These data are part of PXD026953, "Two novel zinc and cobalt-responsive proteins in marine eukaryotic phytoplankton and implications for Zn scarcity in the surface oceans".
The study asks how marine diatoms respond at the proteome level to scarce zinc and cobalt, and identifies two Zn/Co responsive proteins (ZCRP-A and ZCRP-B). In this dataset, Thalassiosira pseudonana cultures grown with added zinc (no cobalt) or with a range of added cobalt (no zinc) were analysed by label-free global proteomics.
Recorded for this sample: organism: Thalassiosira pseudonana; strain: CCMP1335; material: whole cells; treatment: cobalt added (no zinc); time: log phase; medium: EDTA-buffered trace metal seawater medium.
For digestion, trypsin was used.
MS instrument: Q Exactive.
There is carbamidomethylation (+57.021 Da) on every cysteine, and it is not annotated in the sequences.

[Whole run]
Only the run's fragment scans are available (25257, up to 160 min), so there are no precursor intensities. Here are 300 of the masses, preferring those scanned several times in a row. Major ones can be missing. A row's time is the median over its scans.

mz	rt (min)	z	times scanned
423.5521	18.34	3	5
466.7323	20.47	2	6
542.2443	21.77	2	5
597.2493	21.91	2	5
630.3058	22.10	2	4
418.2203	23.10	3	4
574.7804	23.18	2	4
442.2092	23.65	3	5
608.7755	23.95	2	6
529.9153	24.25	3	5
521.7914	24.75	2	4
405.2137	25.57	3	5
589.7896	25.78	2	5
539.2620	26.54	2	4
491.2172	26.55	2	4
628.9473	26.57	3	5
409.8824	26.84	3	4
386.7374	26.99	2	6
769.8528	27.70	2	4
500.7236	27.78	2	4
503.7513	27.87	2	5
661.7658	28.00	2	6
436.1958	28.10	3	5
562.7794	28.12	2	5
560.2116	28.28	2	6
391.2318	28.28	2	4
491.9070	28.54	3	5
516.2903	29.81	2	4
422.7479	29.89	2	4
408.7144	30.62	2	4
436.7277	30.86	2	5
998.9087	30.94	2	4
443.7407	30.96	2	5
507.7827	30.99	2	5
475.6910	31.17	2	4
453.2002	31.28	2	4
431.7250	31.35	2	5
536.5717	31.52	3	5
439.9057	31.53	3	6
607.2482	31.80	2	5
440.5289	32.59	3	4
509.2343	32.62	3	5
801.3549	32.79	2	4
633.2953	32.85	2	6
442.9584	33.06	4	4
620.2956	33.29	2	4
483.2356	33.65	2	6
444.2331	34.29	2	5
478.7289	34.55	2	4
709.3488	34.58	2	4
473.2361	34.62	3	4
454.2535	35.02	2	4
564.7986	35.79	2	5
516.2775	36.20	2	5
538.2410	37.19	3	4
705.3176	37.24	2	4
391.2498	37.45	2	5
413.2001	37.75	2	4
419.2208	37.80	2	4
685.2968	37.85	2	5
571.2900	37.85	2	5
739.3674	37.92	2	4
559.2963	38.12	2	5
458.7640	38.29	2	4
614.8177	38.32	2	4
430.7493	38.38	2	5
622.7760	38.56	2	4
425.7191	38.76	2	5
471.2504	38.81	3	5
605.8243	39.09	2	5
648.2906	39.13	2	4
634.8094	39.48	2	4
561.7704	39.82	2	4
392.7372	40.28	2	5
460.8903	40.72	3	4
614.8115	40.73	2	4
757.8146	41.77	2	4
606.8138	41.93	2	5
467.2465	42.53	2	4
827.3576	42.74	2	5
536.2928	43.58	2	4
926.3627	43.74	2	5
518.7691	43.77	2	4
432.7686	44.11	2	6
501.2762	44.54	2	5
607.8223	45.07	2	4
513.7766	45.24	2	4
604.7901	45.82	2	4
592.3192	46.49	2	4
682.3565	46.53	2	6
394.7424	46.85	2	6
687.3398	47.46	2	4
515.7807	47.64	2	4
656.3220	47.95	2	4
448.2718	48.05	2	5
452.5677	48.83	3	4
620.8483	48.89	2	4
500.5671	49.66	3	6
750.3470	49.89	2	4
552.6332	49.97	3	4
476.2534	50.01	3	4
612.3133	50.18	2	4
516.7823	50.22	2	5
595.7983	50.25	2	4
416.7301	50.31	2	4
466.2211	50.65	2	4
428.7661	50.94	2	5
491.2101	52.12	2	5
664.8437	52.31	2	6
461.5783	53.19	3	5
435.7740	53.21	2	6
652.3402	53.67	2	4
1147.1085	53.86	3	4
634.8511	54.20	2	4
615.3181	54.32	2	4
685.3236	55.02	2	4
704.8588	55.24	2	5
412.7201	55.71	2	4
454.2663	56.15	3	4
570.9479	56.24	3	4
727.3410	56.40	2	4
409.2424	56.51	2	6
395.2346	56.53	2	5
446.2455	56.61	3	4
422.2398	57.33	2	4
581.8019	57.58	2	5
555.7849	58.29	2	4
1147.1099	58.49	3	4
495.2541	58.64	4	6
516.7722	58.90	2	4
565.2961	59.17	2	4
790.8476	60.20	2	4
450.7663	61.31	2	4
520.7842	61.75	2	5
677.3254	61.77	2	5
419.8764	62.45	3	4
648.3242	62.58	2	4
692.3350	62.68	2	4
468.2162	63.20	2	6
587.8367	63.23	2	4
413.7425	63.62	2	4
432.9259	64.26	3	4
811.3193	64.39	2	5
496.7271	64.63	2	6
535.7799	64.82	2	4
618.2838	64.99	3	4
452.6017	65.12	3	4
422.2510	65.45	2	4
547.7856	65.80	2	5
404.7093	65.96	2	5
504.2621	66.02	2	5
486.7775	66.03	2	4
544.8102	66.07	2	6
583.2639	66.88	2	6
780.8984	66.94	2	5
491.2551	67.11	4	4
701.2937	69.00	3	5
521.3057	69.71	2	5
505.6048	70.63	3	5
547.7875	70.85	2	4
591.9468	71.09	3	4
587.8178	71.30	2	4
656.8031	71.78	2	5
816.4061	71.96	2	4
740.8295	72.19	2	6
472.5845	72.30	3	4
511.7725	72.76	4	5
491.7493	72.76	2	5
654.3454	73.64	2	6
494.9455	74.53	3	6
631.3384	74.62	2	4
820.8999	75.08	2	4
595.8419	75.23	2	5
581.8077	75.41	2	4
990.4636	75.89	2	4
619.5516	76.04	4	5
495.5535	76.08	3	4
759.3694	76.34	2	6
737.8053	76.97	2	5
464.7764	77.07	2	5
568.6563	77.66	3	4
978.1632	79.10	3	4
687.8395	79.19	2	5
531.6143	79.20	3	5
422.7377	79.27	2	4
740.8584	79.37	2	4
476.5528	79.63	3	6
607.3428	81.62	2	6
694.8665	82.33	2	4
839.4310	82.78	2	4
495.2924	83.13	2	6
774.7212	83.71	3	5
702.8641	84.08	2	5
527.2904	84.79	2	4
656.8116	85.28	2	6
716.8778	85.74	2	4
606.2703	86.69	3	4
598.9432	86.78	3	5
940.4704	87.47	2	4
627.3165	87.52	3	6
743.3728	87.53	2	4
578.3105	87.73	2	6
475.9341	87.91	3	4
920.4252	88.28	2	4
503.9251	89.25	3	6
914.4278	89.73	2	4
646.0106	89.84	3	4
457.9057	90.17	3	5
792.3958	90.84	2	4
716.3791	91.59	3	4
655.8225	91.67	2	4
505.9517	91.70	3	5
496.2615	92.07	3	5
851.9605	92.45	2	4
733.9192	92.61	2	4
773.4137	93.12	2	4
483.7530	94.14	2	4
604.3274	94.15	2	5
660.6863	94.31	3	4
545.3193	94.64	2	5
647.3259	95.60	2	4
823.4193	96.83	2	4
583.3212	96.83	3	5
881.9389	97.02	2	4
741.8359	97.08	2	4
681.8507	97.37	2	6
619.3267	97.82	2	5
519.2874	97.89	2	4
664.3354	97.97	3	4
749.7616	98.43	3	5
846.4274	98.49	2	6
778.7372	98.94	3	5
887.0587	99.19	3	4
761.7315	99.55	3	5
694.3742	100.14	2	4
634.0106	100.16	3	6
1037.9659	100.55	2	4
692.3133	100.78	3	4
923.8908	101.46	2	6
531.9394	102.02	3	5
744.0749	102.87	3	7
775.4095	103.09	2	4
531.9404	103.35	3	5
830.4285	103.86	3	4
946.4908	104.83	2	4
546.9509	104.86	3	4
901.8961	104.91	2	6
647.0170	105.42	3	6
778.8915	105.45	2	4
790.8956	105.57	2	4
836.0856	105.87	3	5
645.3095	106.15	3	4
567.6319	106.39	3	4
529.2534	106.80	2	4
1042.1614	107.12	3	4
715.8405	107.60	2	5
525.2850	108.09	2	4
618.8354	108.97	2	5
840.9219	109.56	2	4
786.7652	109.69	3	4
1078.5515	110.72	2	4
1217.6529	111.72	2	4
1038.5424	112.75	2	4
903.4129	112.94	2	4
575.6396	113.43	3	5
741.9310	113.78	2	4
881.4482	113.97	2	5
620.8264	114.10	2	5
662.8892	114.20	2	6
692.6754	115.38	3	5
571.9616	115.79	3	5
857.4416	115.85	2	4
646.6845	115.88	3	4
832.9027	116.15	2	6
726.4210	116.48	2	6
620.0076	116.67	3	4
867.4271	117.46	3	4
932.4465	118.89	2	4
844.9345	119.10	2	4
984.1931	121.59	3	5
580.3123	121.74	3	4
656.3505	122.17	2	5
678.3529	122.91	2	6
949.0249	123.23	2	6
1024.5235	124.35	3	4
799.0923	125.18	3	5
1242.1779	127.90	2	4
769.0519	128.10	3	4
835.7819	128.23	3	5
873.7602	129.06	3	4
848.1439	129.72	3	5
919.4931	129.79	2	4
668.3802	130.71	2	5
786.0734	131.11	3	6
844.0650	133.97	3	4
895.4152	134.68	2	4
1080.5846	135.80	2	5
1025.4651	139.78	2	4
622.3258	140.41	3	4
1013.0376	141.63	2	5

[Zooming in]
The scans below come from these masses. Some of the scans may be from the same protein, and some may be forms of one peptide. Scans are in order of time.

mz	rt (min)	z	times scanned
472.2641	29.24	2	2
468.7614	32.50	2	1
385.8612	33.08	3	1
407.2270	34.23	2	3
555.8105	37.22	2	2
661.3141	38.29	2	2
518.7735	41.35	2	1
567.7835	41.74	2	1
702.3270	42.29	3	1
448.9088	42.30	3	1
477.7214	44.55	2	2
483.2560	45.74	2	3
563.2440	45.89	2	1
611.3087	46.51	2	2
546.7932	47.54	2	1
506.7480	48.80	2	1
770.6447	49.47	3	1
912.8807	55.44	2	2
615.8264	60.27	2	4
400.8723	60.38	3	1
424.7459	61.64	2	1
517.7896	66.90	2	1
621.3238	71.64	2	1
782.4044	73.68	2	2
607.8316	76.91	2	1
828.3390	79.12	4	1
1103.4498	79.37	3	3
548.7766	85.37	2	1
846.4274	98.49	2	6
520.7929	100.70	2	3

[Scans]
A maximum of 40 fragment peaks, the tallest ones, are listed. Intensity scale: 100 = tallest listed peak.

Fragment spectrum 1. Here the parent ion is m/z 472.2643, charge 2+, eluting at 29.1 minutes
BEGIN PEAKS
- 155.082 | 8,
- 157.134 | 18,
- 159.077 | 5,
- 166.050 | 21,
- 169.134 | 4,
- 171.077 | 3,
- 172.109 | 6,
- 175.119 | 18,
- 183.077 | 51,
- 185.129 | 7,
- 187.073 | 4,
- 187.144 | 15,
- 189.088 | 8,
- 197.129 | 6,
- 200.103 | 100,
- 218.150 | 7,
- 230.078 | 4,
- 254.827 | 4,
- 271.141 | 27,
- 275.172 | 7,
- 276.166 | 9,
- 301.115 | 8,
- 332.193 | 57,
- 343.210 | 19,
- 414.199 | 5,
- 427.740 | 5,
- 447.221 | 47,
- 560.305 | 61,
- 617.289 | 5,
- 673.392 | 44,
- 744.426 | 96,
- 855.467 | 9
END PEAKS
Assignment: AQAIIDGGAK (confidence 0.99)
Source protein: Glyceraldehyde-3-phosphate dehydrogenase (GAPD1, B8BQU2, Thalassiosira pseudonana)
Matched peaks:
ion	m/z
b2	200.103
y8	744.426
y6	560.305
y4	332.193
b2-NH3	183.077
y5	447.221
y7	673.392
b3	271.141
int. AI-CO	157.134
int. DGGA	301.115
int. AI	185.129
y2	218.150
y3	275.172
a2	172.109
y9-H2O^2	427.740
int. DGG	230.078

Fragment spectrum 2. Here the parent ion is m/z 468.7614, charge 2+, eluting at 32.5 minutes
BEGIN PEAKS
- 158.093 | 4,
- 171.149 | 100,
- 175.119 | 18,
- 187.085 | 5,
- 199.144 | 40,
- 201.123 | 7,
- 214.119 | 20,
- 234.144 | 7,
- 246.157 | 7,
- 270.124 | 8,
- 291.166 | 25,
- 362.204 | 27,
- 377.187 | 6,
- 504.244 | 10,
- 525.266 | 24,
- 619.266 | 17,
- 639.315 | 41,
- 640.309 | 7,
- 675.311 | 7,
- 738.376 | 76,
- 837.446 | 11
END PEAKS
Assignment: VVVNYAGSK (confidence 0.99)
Source protein: 3-oxoacyl-[acyl-carrier-protein] reductase (THAPSDRAFT_270321, B8BTK3, Thalassiosira pseudonana)
Matched peaks:
ion	m/z
a2	171.149
y7	738.376
y6	639.315
b2	199.144
y4	362.204
y3	291.166
y5	525.266
int. VN	214.119
y8	837.446
y2	234.144

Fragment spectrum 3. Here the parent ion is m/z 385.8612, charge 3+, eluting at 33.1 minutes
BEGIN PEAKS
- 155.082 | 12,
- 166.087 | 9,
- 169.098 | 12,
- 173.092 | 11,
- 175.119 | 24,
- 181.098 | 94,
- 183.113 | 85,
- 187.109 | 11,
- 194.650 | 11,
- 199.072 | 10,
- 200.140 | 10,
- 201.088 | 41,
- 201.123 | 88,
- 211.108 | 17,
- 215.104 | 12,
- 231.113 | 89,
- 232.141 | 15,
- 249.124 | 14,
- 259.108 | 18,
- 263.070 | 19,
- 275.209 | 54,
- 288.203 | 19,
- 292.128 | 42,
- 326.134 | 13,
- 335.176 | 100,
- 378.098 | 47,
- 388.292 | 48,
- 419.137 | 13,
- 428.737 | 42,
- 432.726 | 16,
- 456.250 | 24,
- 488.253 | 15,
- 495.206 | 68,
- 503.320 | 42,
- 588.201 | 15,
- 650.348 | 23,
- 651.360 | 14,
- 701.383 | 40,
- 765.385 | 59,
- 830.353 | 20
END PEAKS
Assignment: YQVDM(ox)DLKK (confidence 0.99)
Source protein: 60S subunit ribosomal protein L27 (Rpl27, B8CDJ9, Thalassiosira pseudonana)
Matched peaks:
ion	m/z
y6	765.385
y2	275.209
y3	388.292
int. DM(ox)D	378.098
b2	292.128
y4	503.320
y6-CH4SO	701.383
y5	650.348
y7^2	432.726
y8-NH3^2	488.253
y3^2	194.650

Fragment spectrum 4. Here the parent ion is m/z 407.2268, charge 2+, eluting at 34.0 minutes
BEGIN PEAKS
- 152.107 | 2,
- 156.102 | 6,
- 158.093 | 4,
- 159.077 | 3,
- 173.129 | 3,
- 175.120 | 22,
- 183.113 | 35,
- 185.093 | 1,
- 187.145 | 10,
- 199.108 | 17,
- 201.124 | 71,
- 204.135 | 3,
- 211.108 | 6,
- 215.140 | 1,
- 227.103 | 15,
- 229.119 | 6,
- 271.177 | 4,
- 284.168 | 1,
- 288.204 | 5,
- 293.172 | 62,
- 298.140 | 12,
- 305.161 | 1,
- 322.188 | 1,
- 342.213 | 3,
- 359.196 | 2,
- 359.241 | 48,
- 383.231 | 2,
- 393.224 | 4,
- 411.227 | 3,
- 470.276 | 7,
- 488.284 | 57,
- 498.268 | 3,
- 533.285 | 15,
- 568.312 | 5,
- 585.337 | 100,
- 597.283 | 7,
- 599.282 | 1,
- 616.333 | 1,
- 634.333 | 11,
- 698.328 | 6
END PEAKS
Assignment: DIPEAIR (confidence 0.50); or DLPEALR (confidence 0.50)
Mass alone cannot separate the I and L versions.
Source protein: Pentacotripeptide-repeat region of PRORP domain-containing protein (THAPSDRAFT_21381, B8BV11, Thalassiosira pseudonana)
Matched peaks for the first candidate:
ion	m/z
y5	585.337
a2	201.124
y5^2	293.172
y4	488.284
y3	359.241
y1	175.120
int. PE-CO	199.108
int. PE	227.103
int. PEA	298.140
y4-H2O	470.276
b2-H2O	211.108
b2	229.119
y2	288.204
y5-NH3	568.312
y1-NH3	158.093
y2-NH3	271.177
int. IPEA	411.227
y3-NH3	342.213
y5-H2O^2	284.168

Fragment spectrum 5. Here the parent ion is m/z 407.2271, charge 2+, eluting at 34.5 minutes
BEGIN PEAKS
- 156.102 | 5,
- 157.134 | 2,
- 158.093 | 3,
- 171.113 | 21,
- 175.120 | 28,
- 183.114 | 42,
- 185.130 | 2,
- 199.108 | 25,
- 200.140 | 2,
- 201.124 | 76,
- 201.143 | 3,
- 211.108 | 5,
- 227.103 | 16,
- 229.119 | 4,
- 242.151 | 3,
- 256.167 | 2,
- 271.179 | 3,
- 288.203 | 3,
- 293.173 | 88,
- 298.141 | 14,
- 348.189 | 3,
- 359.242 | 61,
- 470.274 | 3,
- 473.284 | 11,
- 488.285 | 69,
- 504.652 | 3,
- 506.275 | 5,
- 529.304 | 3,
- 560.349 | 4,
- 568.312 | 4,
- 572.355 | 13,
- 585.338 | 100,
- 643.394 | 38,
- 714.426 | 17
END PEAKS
Assignment: DIPEAIR (confidence 0.50); or DLPEALR (confidence 0.50)
Mass alone cannot separate the I and L versions.
Source protein: Pentacotripeptide-repeat region of PRORP domain-containing protein (THAPSDRAFT_21381, B8BV11, Thalassiosira pseudonana)
Matched peaks for the first candidate:
ion	m/z
y5	585.338
y5^2	293.173
a2	201.124
y4	488.285
y3	359.242
y1	175.120
int. PE-CO	199.108
int. PE	227.103
int. PEA	298.141
b2-H2O	211.108
b2	229.119
y5-NH3	568.312
y1-NH3	158.093
y2	288.203
y2-NH3	271.179
y4-H2O	470.274
int. AI	185.130
int. AI-CO	157.134

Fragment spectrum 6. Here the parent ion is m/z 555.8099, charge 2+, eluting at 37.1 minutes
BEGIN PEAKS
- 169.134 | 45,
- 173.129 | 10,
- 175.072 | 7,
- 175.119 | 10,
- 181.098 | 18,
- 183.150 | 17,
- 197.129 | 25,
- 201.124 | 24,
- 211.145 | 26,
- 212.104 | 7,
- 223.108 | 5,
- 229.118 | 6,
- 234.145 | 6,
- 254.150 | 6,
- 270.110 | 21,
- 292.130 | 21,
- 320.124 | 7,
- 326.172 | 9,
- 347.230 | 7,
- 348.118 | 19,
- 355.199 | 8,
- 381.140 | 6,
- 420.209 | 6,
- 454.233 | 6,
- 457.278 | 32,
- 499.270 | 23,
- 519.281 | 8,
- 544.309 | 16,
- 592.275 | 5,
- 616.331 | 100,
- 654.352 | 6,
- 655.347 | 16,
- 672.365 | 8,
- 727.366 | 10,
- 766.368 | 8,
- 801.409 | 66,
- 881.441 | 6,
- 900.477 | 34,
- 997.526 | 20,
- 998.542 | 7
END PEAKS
Assignment: LPVEQSPNVK (confidence 0.99)
Source protein: Phytase-like domain-containing protein (THAPSDRAFT_24418, B8C9Y4, Thalassiosira pseudonana)
Matched peaks:
ion	m/z
y7	801.409
y8	900.477
y4	457.278
b2	211.145
y9^2	499.270
y9	997.526
a2	183.150
y5	544.309
y6-NH3	655.347
int. PVE	326.172
y6	672.365
b6	654.352

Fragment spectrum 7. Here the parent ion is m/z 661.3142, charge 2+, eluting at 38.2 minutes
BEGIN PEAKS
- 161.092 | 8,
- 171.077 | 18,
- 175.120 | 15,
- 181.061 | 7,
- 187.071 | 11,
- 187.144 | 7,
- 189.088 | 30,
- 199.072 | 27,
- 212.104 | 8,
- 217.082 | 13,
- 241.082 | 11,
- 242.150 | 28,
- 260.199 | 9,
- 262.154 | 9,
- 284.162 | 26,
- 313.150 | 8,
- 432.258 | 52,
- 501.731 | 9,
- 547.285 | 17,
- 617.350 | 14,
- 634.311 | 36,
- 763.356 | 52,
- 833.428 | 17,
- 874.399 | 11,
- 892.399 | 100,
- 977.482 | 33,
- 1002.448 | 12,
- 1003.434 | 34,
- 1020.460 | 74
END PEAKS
Assignment: STIQEESDGSLR (confidence 0.99)
Source protein: Phytase-like domain-containing protein (THAPSDRAFT_24418, B8C9Y4, Thalassiosira pseudonana)
Matched peaks:
ion	m/z
y8	892.399
y9	1020.460
y7	763.356
y4	432.258
y6	634.311
y9-NH3	1003.434
b2	189.088
int. IQ	242.150
int. ES-H2O	199.072
b3-H2O	284.162
b2-H2O	171.077
y5	547.285
y1	175.120
int. ES	217.082
y9-H2O	1002.448
y8-H2O	874.399
y9-H2O^2	501.731
a2	161.092

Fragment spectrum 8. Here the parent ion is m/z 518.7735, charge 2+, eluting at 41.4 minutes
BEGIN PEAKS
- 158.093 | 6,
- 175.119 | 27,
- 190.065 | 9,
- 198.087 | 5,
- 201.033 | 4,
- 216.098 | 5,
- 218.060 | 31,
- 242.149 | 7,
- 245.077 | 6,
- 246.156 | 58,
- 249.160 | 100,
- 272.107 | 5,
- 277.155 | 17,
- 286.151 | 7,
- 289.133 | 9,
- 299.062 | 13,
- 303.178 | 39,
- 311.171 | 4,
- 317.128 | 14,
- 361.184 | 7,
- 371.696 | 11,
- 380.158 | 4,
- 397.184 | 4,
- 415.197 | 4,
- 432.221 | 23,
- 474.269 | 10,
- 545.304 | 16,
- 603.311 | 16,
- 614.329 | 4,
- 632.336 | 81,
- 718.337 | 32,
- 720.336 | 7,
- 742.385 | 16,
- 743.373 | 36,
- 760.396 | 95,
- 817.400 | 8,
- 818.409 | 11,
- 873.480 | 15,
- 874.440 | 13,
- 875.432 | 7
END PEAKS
Assignment: YLQSIEQR (confidence 0.99)
Source protein: Uncharacterized protein (THAPSDRAFT_8838, B8LC69, Thalassiosira pseudonana)
Matched peaks:
ion	m/z
a2	249.160
y6	760.396
y5	632.336
y2	303.178
y6-NH3	743.373
y1	175.119
y3	432.221
b2	277.155
y4	545.304
y6-H2O	742.385
y7	873.480
y6-H2O^2	371.696
int. LQ	242.149
y2-NH3	286.151
y1-NH3	158.093
int. QS-H2O	198.087
int. QS	216.098
y3-NH3	415.197
y5-H2O	614.329
Another precursor seems to contribute: CGVDELDAR, 2+, precursor 517.73. Ions: b2 218.060, y2 246.156, b3 317.128, y3 361.184, y4 474.269, y5 603.311, y6 718.337, y7 817.400

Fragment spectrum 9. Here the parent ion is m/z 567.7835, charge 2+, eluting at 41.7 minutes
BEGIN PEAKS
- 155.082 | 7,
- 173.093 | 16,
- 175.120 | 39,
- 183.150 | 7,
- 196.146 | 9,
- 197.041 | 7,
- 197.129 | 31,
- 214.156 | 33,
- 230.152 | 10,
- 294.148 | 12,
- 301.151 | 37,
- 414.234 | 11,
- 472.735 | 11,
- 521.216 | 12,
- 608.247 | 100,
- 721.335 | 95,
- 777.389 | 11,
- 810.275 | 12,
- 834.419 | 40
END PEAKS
Assignment: TAQLISACDR (confidence 0.99)
Source protein: Beta-glycan assembly-like protein (THAPSDRAFT_262361, B8C0S6, Thalassiosira pseudonana)
Matched peaks:
ion	m/z
y5	608.247
y6	721.335
y7	834.419
y1	175.120
b3	301.151
b2	173.093
y4	521.216
b4	414.234
y8-H2O^2	472.735
b2-H2O	155.082

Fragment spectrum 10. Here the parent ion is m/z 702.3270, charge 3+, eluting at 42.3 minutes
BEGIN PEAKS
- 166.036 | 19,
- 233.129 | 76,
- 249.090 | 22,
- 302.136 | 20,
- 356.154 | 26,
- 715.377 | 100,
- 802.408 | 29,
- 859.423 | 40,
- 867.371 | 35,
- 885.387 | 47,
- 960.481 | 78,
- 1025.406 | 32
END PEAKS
Assignment: ENGHYVNAPYTGSPSGNVNK (confidence 0.90)
Source protein: Phytase-like domain-containing protein (THAPSDRAFT_24418, B8C9Y4, Thalassiosira pseudonana)
Matched peaks:
ion	m/z
y7	715.377
y10	960.481
b8	885.387
y9	859.423
b8-H2O	867.371
y8	802.408

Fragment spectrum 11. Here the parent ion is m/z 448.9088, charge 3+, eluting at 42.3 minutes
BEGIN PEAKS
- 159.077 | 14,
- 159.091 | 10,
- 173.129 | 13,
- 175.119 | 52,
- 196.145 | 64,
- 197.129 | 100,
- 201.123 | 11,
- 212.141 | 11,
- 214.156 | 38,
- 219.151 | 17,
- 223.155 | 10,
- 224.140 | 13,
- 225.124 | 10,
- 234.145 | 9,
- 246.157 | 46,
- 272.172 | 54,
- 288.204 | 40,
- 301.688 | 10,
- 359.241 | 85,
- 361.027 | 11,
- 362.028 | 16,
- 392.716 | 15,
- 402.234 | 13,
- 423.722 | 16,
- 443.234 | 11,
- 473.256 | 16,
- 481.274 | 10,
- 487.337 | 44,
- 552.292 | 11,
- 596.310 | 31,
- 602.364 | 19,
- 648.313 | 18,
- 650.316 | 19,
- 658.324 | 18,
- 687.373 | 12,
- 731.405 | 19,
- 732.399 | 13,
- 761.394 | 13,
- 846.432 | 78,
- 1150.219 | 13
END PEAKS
Assignment: QIGTVDEDKLAR (confidence 0.99)
Source protein: Phytase-like domain-containing protein (THAPSDRAFT_24418, B8C9Y4, Thalassiosira pseudonana)
Matched peaks:
ion	m/z
y3	359.241
y7	846.432
y1	175.119
y2	246.157
y4	487.337
a2	214.156
b6-H2O	596.310
y6	731.405
y5	602.364
y8^2	473.256
y7^2	423.722
int. GT	159.077
int. TV-CO	173.129
b2-H2O	224.140
p-NH3^3	443.234
y10^2	552.292
int. TV	201.123
b2-NH3	225.124
y5^2	301.688
b5-H2O	481.274

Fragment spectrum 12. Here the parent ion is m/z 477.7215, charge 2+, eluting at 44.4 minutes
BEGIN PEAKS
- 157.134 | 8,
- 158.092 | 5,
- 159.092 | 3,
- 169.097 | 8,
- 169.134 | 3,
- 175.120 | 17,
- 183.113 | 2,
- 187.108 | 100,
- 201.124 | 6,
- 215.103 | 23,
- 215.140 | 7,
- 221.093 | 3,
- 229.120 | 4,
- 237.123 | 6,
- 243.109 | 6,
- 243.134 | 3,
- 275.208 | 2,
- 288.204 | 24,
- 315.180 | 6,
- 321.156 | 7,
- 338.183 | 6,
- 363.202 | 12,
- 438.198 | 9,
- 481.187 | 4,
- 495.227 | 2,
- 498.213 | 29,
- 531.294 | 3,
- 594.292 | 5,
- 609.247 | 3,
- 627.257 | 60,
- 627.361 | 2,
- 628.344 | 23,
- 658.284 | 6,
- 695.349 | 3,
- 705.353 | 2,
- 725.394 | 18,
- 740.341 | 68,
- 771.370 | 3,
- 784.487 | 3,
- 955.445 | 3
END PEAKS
Assignment: DVIECYR (confidence 0.99)
Source protein: Uncharacterized protein (THAPSDRAFT_8838, B8LC69, Thalassiosira pseudonana)
Matched peaks:
ion	m/z
a2	187.108
y5	740.341
y4	627.257
y3	498.213
b2	215.103
y1	175.120
int. IE-CO	215.140
y2-NH3	321.156
y2	338.183
y1-NH3	158.092
y3-NH3	481.187
int. IE	243.134
y4-H2O	609.247

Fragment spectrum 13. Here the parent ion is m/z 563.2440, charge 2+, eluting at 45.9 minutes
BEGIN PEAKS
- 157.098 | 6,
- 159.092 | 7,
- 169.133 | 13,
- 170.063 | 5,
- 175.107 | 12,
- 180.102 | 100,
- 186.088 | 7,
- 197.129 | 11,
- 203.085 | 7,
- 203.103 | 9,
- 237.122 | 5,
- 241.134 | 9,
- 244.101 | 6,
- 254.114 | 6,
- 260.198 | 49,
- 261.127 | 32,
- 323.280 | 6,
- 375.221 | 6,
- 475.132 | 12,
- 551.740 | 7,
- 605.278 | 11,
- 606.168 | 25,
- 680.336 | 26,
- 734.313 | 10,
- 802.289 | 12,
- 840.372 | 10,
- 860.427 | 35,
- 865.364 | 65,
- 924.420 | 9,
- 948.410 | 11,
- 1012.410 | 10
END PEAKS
Assignment: IM(ox)MEDDDIK (confidence 0.99)
Source protein: Glyceraldehyde-3-phosphate dehydrogenase (GAPD1, B8BQU2, Thalassiosira pseudonana)
Matched peaks:
ion	m/z
y7	865.364
y2	260.198
b2	261.127
b7-CH4SO	802.289
int. EDDD	475.132
y5	605.278
b2-CH4SO	197.129
y6	734.313
y8	1012.410
y3	375.221

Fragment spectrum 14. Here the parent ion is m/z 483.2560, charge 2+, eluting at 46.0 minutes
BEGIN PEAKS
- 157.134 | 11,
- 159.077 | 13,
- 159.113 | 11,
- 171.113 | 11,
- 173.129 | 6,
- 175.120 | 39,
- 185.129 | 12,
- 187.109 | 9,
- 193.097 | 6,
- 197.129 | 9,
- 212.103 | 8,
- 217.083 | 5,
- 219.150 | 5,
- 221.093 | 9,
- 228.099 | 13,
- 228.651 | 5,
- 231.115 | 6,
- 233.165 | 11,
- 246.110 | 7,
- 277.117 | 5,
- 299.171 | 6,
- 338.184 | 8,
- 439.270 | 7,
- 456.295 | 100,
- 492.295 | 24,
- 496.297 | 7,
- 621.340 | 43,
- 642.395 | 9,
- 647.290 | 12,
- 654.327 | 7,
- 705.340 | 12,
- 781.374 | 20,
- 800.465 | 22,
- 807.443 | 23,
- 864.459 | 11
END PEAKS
Assignment: TGSVEFVAR (confidence 0.99)
Source protein: Major facilitator superfamily associated domain-containing protein (THAPSDRAFT_3756, B8BYP3, Thalassiosira pseudonana)
Matched peaks:
ion	m/z
y5	621.340
y1	175.120
y4	492.295
y7	807.443
b2	159.077
b3-H2O	228.099
y8	864.459
b3	246.110

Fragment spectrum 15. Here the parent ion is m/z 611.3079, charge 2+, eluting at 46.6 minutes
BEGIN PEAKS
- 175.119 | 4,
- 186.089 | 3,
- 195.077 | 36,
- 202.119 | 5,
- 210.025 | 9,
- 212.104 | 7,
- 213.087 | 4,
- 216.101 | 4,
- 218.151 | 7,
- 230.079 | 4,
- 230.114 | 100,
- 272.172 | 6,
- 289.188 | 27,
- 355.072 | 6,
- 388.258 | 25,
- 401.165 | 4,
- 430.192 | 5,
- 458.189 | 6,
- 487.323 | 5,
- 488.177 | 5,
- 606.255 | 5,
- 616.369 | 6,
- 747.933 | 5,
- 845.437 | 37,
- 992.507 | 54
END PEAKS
Assignment: TQFGGDEVVAAK (confidence 0.99)
Source protein: Malate dehydrogenase (MDH1, B8BQC2, Thalassiosira pseudonana)
Matched peaks:
ion	m/z
b2	230.114
y10	992.507
y9	845.437
y3	289.188
y4	388.258
y2	218.151
b2-H2O	212.104
y6	616.369
b6	606.255
a2	202.119
y5	487.323
int. GDEV	401.165
int. GGD	230.079
b2-NH3	213.087

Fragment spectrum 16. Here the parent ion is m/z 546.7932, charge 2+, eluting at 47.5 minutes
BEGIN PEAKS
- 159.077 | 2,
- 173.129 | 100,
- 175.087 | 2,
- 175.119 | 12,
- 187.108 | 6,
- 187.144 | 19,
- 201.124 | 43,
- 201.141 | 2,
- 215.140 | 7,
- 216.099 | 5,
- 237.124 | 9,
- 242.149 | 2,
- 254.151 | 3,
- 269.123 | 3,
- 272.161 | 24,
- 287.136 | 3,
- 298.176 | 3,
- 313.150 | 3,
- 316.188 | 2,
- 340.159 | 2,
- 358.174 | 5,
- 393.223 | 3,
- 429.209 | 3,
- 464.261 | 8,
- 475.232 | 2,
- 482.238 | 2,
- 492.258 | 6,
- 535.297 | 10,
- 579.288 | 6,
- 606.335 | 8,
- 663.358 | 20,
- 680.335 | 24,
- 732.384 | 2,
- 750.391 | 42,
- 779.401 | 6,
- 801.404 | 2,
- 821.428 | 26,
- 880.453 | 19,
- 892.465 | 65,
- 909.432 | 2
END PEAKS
Assignment: TVAASGAAAAFR (confidence 0.99)
Source protein: Mitochondrial carrier protein (THAPSDRAFT_8426, B8C9G2, Thalassiosira pseudonana)
Matched peaks:
ion	m/z
a2	173.129
y10	892.465
b2	201.124
y8	750.391
y9	821.428
b3	272.161
y7	663.358
y1	175.119
y5	535.297
y4	464.261
y6	606.335
int. ASG	216.099
int. AASG	287.136
y3	393.223
b3-H2O	254.151
y8-H2O	732.384
int. VAA	242.149
int. AS	159.077

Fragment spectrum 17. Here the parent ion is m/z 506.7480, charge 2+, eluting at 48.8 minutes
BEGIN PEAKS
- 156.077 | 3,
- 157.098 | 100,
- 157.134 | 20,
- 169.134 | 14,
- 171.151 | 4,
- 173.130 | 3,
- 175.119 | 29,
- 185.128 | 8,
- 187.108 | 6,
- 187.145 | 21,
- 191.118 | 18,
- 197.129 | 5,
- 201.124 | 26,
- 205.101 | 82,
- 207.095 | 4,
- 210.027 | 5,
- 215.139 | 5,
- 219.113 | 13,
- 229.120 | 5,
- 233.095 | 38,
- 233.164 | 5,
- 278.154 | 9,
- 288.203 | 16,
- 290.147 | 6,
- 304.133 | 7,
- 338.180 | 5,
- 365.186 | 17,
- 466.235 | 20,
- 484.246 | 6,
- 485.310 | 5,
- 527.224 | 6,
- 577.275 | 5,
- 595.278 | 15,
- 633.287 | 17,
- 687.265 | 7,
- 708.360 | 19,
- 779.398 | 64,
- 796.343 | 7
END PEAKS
Assignment: TMAIETSMK picked at isotope +1 (confidence 0.99)
Source protein: Sodium dependent bile acid symporter (THAPSDRAFT_711, B8CAH3, Thalassiosira pseudonana)
Matched peaks:
ion	m/z
a2	205.101
y7	779.398
b2	233.095
y4	466.235
int. AI-CO	157.134
y6	708.360
y3	365.186
y5	595.278
y2	278.154
int. AI	185.128
b3	304.133

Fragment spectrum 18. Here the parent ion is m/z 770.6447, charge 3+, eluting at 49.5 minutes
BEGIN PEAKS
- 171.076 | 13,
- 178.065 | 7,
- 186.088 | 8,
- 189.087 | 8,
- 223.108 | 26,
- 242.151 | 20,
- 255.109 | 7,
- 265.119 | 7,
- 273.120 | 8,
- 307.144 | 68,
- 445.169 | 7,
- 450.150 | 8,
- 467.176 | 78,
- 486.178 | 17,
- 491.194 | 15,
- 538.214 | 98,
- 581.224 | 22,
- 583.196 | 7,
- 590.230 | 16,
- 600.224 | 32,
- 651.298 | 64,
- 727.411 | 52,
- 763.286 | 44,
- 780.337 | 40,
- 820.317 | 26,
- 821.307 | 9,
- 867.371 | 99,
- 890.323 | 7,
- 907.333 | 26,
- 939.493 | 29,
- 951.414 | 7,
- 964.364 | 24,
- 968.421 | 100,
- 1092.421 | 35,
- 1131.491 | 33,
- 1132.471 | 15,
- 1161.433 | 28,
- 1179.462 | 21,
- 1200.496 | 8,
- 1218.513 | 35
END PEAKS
Assignment: CSTHNYGSGQSYTSELACCK (confidence 0.99)
Source protein: Uncharacterized protein (THAPSDRAFT_8028, B8C872, Thalassiosira pseudonana)
Matched peaks:
ion	m/z
y8	968.421
y7	867.371
y4	538.214
y3	467.176
y2	307.144
y5	651.298
b6	763.286
y6	780.337
y10	1218.513
b10	1092.421
y9	1131.491
b5	600.224
b11-H2O	1161.433
b7	820.317
b8	907.333
b9	964.364
b11-H2O^2	581.224
b11	1179.462
b4	486.178
b11^2	590.230
int. ST-H2O	171.076
b15-H2O^2	821.307
int. SGQ	273.120
y3-NH3	450.150
y10-H2O	1200.496
int. ST	189.087
int. GQ	186.088
b8-NH3	890.323
int. SGQ-H2O	255.109
b5-NH3	583.196
b8-H2O^2	445.169
int. YT	265.119

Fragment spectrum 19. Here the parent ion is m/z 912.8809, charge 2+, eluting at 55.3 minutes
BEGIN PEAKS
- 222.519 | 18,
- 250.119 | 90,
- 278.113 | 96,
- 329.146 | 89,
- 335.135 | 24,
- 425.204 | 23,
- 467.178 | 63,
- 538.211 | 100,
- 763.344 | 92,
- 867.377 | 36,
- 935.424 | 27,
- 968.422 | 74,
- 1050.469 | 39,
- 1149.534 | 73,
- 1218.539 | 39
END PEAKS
Compared with scan 18, the neutral mass is about 485.17 Da lighter. The peaks in common include scan 18's y3, y4, y7 and y8. Shifted by that mass: scan 18's b6 to 278.113 (b2 here).
Assignment: NYGSGQSYTSELACCK (confidence 0.90)
Source protein: Uncharacterized protein (THAPSDRAFT_8028, B8C872, Thalassiosira pseudonana)
Matched peaks:
ion	m/z
y4	538.211
b2	278.113
a2	250.119
y8	968.422
y3	467.178
y7	867.377
b3	335.135

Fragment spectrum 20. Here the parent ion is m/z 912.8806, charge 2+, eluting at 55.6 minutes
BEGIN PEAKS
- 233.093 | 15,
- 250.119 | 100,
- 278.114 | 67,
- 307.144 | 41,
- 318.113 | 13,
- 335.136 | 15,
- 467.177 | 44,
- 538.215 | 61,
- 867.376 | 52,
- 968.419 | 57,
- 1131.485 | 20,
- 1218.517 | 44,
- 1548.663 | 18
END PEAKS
Same precursor as scan 19 and at about the same time. The peaks in common include scan 19's b2, b3, y3, y4, y7 and y8.
Assignment: NYGSGQSYTSELACCK (confidence 0.99)
Source protein: Uncharacterized protein (THAPSDRAFT_8028, B8C872, Thalassiosira pseudonana)
Matched peaks:
ion	m/z
a2	250.119
b2	278.114
y4	538.215
y8	968.419
y7	867.376
y10	1218.517
y3	467.177
y2	307.144
y9	1131.485
b3	335.136
b3-NH3	318.113

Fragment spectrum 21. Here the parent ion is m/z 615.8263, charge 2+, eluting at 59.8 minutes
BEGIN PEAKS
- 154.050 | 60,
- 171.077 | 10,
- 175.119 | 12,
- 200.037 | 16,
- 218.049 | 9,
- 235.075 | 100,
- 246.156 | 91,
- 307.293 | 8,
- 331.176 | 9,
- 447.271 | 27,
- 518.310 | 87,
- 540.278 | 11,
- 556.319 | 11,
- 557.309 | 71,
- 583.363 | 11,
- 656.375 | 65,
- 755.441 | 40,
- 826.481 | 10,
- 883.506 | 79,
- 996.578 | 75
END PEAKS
Assignment: SM(ox)LGAVVPVDAR (confidence 0.99)
Source protein: Sodium dependent bile acid symporter (THAPSDRAFT_711, B8CAH3, Thalassiosira pseudonana)
Matched peaks:
ion	m/z
b2	235.075
y2	246.156
y9	883.506
y10	996.578
y5	557.309
y6	656.375
y7	755.441
y1	175.119
y5-NH3	540.278
y8	826.481
b2-CH4SO	171.077

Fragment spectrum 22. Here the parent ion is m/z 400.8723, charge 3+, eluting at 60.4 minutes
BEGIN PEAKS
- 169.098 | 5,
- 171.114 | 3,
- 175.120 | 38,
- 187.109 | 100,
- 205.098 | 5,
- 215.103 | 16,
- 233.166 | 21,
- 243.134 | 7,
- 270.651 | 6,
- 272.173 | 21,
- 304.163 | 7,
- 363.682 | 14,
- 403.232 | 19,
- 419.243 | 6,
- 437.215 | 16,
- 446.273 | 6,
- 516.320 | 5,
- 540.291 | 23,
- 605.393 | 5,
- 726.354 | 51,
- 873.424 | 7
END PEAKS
Assignment: DVLFGEHVER (confidence 0.99)
Source protein: 50S ribosomal protein L19, chloroplastic (THAPSDRAFT_261205, B8BTE2, Thalassiosira pseudonana)
Matched peaks:
ion	m/z
a2	187.109
y6	726.354
y1	175.120
y4	540.291
y3	403.232
y7^2	437.215
b2	215.103
y6^2	363.682
y7	873.424
y2	304.163
y4^2	270.651
int. FG	205.098

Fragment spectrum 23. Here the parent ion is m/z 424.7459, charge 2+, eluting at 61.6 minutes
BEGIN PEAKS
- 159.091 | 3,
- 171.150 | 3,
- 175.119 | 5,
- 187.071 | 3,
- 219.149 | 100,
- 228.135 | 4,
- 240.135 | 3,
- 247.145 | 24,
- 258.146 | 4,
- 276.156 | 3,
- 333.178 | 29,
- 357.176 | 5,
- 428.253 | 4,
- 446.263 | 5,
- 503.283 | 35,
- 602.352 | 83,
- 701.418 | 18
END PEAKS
Assignment: FVVGLGEK (confidence 0.99)
Source protein: 26S proteasome regulatory ATPase subunit (RPT1, B8CCP1, Thalassiosira pseudonana)
Matched peaks:
ion	m/z
a2	219.149
y6	602.352
y5	503.283
y3	333.178
b2	247.145
y7	701.418
y4	446.263
int. GLGE	357.176
y2-H2O	258.146
int. GLG	228.135
y4-H2O	428.253
y2	276.156
int. GE	187.071

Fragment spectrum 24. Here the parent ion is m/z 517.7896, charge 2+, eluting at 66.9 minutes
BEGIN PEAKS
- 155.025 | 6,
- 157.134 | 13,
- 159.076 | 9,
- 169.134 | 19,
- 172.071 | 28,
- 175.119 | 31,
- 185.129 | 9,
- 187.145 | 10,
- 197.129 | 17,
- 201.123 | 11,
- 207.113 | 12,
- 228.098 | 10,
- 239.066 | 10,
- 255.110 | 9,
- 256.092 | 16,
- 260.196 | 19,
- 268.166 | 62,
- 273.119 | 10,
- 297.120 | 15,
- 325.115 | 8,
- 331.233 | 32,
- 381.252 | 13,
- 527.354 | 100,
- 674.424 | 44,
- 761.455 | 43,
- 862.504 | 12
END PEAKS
Assignment: NGTSFPVALK picked at isotope +1 (confidence 0.99)
Source protein: Mitochondrial carrier protein (THAPSDRAFT_8426, B8C9G2, Thalassiosira pseudonana)
Matched peaks:
ion	m/z
y5	527.354
int. PVA	268.166
y6	674.424
y7	761.455
y3	331.233
b2	172.071
y2	260.196
int. PV-CO	169.134
int. PV	197.129
b3-NH3	256.092
int. PVAL	381.252
int. AL-CO	157.134
y8	862.504
b3	273.119
int. AL	185.129
b3-H2O	255.110
int. GT	159.076

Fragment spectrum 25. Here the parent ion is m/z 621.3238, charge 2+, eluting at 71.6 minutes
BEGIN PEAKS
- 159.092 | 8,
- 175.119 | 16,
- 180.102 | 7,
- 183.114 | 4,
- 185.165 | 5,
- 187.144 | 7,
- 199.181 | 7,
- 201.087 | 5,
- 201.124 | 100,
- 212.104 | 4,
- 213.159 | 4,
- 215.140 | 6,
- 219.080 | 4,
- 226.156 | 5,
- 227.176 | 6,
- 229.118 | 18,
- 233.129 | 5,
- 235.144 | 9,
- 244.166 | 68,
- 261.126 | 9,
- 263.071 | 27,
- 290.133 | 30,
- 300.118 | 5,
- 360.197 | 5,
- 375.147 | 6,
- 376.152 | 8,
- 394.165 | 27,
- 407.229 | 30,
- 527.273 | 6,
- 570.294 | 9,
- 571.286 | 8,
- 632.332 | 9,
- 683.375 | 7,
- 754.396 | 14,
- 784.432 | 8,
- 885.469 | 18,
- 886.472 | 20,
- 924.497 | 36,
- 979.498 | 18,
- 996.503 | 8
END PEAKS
Assignment: DLQTTLYYPK (confidence 0.99)
Source protein: Uncharacterized protein (THAPSDRAFT_8028, B8C872, Thalassiosira pseudonana)
Matched peaks:
ion	m/z
a2	201.124
y2	244.166
y3	407.229
y7 13C	886.472
y7	885.469
b2	229.118
y4	570.294
int. YP	261.126
y6	784.432
y8-NH3	996.503
y5	683.375
int. TL-CO	187.144
int. TL	215.140
y2-H2O	226.156
int. YP-CO	233.129

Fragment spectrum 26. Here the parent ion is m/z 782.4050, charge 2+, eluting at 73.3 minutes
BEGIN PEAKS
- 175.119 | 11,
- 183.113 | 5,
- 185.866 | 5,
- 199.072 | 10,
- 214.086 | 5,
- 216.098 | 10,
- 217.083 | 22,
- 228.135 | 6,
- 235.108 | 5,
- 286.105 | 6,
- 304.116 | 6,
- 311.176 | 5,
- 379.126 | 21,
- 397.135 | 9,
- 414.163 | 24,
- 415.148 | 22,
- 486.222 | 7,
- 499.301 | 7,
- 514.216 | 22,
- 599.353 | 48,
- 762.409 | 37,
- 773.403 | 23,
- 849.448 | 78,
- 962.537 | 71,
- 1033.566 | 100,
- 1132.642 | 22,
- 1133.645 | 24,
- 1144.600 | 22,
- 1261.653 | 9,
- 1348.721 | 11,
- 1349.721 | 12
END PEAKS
Assignment: QSSEVALSYPEVVR (confidence 0.99)
Source protein: Mitochondrial carrier protein (THAPSDRAFT_8426, B8C9G2, Thalassiosira pseudonana)
Matched peaks:
ion	m/z
y9	1033.566
y7	849.448
y8	962.537
y5	599.353
y6	762.409
b4-H2O	414.163
y10 13C	1133.645
p-H2O^2	773.403
b5-NH3	514.216
int. SE	217.083
b4-NH3	415.148
y10	1132.642
y12 13C	1349.721
y1	175.119
y12	1348.721
b2-NH3	199.072
b2	216.098
b3-NH3	286.105
int. SSE	304.116

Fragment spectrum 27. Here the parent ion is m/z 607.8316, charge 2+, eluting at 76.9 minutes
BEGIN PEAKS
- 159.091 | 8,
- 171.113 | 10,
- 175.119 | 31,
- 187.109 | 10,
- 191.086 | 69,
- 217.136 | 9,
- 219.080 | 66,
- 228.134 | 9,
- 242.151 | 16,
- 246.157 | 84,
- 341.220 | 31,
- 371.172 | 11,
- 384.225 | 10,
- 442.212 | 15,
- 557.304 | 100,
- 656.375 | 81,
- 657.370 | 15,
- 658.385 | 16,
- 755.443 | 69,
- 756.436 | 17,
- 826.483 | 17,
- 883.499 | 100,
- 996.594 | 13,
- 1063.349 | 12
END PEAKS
Compared with scan 21, the neutral mass is about 15.99 Da lighter. Recurring here: scan 21's y1, y2, y5, y6, y7, y8, y9 and y10. Shifted by that mass: scan 21's b2 to 219.080.
Assignment: SMLGAVVPVDAR (confidence 0.99)
Source protein: Sodium dependent bile acid symporter (THAPSDRAFT_711, B8CAH3, Thalassiosira pseudonana)
Matched peaks:
ion	m/z
y5	557.304
y9	883.499
y2	246.157
y6	656.375
a2	191.086
y7	755.443
b2	219.080
int. LGAV	341.220
y1	175.119
y8	826.483
int. LGA	242.151
b5-H2O	442.212
y10	996.594
b4-H2O	371.172
int. LG	171.113
int. GAV	228.134

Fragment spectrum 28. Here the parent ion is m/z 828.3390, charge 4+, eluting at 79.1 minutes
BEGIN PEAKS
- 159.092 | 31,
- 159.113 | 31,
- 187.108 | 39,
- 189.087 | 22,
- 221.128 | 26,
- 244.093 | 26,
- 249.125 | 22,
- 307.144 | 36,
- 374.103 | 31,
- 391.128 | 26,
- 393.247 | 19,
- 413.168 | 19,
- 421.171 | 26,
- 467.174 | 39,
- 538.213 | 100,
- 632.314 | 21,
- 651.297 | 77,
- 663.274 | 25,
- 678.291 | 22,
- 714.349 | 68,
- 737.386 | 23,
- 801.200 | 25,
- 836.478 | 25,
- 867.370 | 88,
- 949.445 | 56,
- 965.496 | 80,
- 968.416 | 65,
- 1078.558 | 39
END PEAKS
Assignment: FTGDWATGYCSTHNYGSGQSYTSELACCK picked at isotope +2 (confidence 0.80); or FTGDWATGYCSTHN(deam)YGSGQSYTSELACCK picked at isotope +1 (confidence 0.10)
The 1 Da shift has two readings: isotope or deamidation.
Source protein: Uncharacterized protein (THAPSDRAFT_8028, B8C872, Thalassiosira pseudonana)
Matched peaks for the first candidate:
ion	m/z
y4	538.213
y7	867.370
y5	651.297
y8	968.416
y3	467.174
y2	307.144
imm W	159.092
b4	421.171
a2	221.128
b6	678.291
b2	249.125
int. ST	189.087

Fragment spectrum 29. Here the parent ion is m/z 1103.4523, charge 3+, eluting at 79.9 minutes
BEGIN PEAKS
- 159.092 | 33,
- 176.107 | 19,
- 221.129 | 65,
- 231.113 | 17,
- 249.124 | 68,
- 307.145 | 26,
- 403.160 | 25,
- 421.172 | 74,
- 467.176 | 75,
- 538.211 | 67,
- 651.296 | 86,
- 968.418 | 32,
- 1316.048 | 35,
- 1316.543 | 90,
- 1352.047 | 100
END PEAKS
Compared with scan 18, this peptide measures about 998.42 Da heavier. The peaks in common include that scan's y2, y3, y4, y5 and y8.
Assignment: FTGDWATGYCSTHNYGSGQSYTSELACCK (confidence 0.90)
Source protein: Uncharacterized protein (THAPSDRAFT_8028, B8C872, Thalassiosira pseudonana)
Matched peaks:
ion	m/z
y5	651.296
y3	467.176
b4	421.172
b2	249.124
y4	538.211
a2	221.129
imm W	159.092
y8	968.418
y2	307.145
b4-H2O	403.160
b2-H2O	231.113

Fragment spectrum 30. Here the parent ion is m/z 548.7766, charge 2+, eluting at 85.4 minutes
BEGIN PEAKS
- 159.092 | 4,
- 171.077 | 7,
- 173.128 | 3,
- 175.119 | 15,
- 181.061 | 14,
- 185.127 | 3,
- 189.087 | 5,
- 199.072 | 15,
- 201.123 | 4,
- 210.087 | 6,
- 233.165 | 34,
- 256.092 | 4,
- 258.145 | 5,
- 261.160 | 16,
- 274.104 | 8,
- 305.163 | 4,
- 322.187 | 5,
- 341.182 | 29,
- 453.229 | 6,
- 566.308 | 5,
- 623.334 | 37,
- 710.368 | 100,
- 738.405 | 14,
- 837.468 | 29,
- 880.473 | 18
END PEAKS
Assignment: ESGISGLMFR (confidence 0.99)
Source protein: Mitochondrial carrier protein (THAPSDRAFT_8426, B8C9G2, Thalassiosira pseudonana)
Matched peaks:
ion	m/z
y6	710.368
y5	623.334
y8	880.473
y1	175.119
b2-H2O	199.072
b3	274.104
y3	453.229
y4	566.308
a2	189.087
int. SGI	258.145
y2	322.187
int. IS	201.123
b3-H2O	256.092
y2-NH3	305.163
int. IS-CO	173.128

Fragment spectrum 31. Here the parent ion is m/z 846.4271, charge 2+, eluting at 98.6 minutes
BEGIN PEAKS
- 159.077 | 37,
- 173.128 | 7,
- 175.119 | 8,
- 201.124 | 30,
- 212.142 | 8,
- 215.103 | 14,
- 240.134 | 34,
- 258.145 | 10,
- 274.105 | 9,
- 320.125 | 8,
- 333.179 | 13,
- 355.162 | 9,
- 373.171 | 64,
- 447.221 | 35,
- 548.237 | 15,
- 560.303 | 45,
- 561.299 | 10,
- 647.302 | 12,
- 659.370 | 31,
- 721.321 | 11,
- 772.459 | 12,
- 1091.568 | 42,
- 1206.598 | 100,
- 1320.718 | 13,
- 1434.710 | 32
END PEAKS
Assignment: GTVDIDGDFLVLNGEK (confidence 0.99)
Source protein: Glyceraldehyde-3-phosphate dehydrogenase (GAPD1, B8BQU2, Thalassiosira pseudonana)
Matched peaks:
ion	m/z
y11	1206.598
b4	373.171
y5	560.303
y10	1091.568
b2	159.077
y4	447.221
b3-H2O	240.134
y13	1434.710
y6	659.370
int. TV	201.124
int. VD	215.103
y3	333.179
y7	772.459
b3	258.145
b4-H2O	355.162
int. GDF	320.125
int. TV-CO	173.128

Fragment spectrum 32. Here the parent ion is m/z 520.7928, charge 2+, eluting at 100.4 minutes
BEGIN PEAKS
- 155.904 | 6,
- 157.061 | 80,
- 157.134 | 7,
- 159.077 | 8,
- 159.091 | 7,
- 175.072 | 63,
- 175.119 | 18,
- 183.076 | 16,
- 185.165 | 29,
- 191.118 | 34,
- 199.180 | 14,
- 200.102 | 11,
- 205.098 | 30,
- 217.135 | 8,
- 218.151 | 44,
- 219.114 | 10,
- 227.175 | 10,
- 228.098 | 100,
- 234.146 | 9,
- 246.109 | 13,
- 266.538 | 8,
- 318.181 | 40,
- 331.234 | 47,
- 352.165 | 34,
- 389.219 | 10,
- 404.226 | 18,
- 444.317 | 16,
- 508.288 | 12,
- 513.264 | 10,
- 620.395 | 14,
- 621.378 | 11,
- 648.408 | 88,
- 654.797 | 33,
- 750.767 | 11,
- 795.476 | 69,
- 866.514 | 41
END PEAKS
Assignment: SSAFGFLLAK (confidence 0.99)
Source protein: Sodium dependent bile acid symporter (THAPSDRAFT_711, B8CAH3, Thalassiosira pseudonana)
Matched peaks:
ion	m/z
b3-H2O	228.098
y6	648.408
b2-H2O	157.061
y7	795.476
b2	175.072
y3	331.234
y2	218.151
y8	866.514
int. GFL	318.181
int. AF-CO	191.118
int. FGF	352.165
int. FG	205.098
y4	444.317
int. LL-CO	199.180
b3	246.109
int. AF	219.114
int. LL	227.175
int. SA	159.077

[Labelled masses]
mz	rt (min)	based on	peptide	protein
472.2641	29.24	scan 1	AQAIIDGGAK	GAPD1
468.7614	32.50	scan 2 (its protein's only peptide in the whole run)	VVVNYAGSK	3-oxoacyl-[acyl-carrier-protein] reductase (B8BTK3) (rests on one peptide)
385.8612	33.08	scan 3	YQVDM(ox)DLKK	Rpl27
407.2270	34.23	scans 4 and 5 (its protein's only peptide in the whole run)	DIPEAIR (I or L uncertain)	Pentacotripeptide-repeat region of PRORP domain-containing protein (B8BV11) (rests on one peptide)
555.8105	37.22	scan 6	LPVEQSPNVK	Phytase-like domain-containing protein (B8C9Y4)
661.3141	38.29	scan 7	STIQEESDGSLR	Phytase-like domain-containing protein (B8C9Y4)
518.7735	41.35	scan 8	YLQSIEQR	Uncharacterized protein (B8LC69)
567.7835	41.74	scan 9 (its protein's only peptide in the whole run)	TAQLISACDR	Beta-glycan assembly-like protein (B8C0S6) (rests on one peptide)
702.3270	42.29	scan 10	ENGHYVNAPYTGSPSGNVNK	Phytase-like domain-containing protein (B8C9Y4)
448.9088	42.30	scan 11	QIGTVDEDKLAR	Phytase-like domain-containing protein (B8C9Y4)
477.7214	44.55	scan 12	DVIECYR	Uncharacterized protein (B8LC69)
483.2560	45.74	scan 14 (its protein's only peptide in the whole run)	TGSVEFVAR	Major facilitator superfamily associated domain-containing protein (B8BYP3) (rests on one peptide)
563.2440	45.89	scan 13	IM(ox)MEDDDIK	GAPD1
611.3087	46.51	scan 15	TQFGGDEVVAAK	MDH1
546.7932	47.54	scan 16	TVAASGAAAAFR	Mitochondrial carrier protein (B8C9G2)
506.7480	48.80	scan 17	TMAIETSMK picked at isotope +1	Sodium dependent bile acid symporter (B8CAH3)
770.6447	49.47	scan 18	CSTHNYGSGQSYTSELACCK	Uncharacterized protein (B8C872)
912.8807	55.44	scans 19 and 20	NYGSGQSYTSELACCK	Uncharacterized protein (B8C872)
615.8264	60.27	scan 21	SM(ox)LGAVVPVDAR	Sodium dependent bile acid symporter (B8CAH3)
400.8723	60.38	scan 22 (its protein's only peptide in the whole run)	DVLFGEHVER	50S ribosomal protein L19, chloroplastic (B8BTE2) (rests on one peptide)
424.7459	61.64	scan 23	FVVGLGEK	RPT1
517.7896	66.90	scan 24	NGTSFPVALK picked at isotope +1	Mitochondrial carrier protein (B8C9G2)
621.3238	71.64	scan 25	DLQTTLYYPK	Uncharacterized protein (B8C872)
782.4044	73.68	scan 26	QSSEVALSYPEVVR	Mitochondrial carrier protein (B8C9G2)
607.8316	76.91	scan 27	SMLGAVVPVDAR	Sodium dependent bile acid symporter (B8CAH3)
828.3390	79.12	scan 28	FTGDWATGYCSTHNYGSGQSYTSELACCK picked at isotope +2 (uncertain)	Uncharacterized protein (B8C872)
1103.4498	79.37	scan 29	FTGDWATGYCSTHNYGSGQSYTSELACCK	Uncharacterized protein (B8C872)
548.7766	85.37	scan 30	ESGISGLMFR	Mitochondrial carrier protein (B8C9G2)
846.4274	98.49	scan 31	GTVDIDGDFLVLNGEK	GAPD1
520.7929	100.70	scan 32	SSAFGFLLAK	Sodium dependent bile acid symporter (B8CAH3)

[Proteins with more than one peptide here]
- Scans 1, 13 and 31: 3 peptides of Glyceraldehyde-3-phosphate dehydrogenase (GAPD1, B8BQU2, Thalassiosira pseudonana). These scans cover residues 55-63, 92-107 and 142-151 of its 375 residues.
- Scans 6, 7, 10 and 11: 4 peptides of Phytase-like domain-containing protein (THAPSDRAFT_24418, B8C9Y4, Thalassiosira pseudonana). These scans cover residues 128-137, 351-362, 658-669 and 732-751 of its 1028 residues.
- Scans 8 and 12: 2 peptides of Uncharacterized protein (THAPSDRAFT_8838, B8LC69, Thalassiosira pseudonana). These scans cover residues 77-84 and 101-107 of its 149 residues.
- Scans 16, 24, 26 and 30: 4 peptides of Mitochondrial carrier protein (THAPSDRAFT_8426, B8C9G2, Thalassiosira pseudonana). These scans cover residues 57-66, 121-132, 234-247 and 252-261 of its 292 residues.
- Scans 17, 21, 27 and 32: 3 peptides of Sodium dependent bile acid symporter (THAPSDRAFT_711, B8CAH3, Thalassiosira pseudonana). These scans cover residues 102-113 and 209-227 of its 267 residues.
- Scans 18, 19, 20, 25, 28 and 29: 4 peptides of Uncharacterized protein (THAPSDRAFT_8028, B8C872, Thalassiosira pseudonana). These scans cover residues 32-70 of its 227 residues.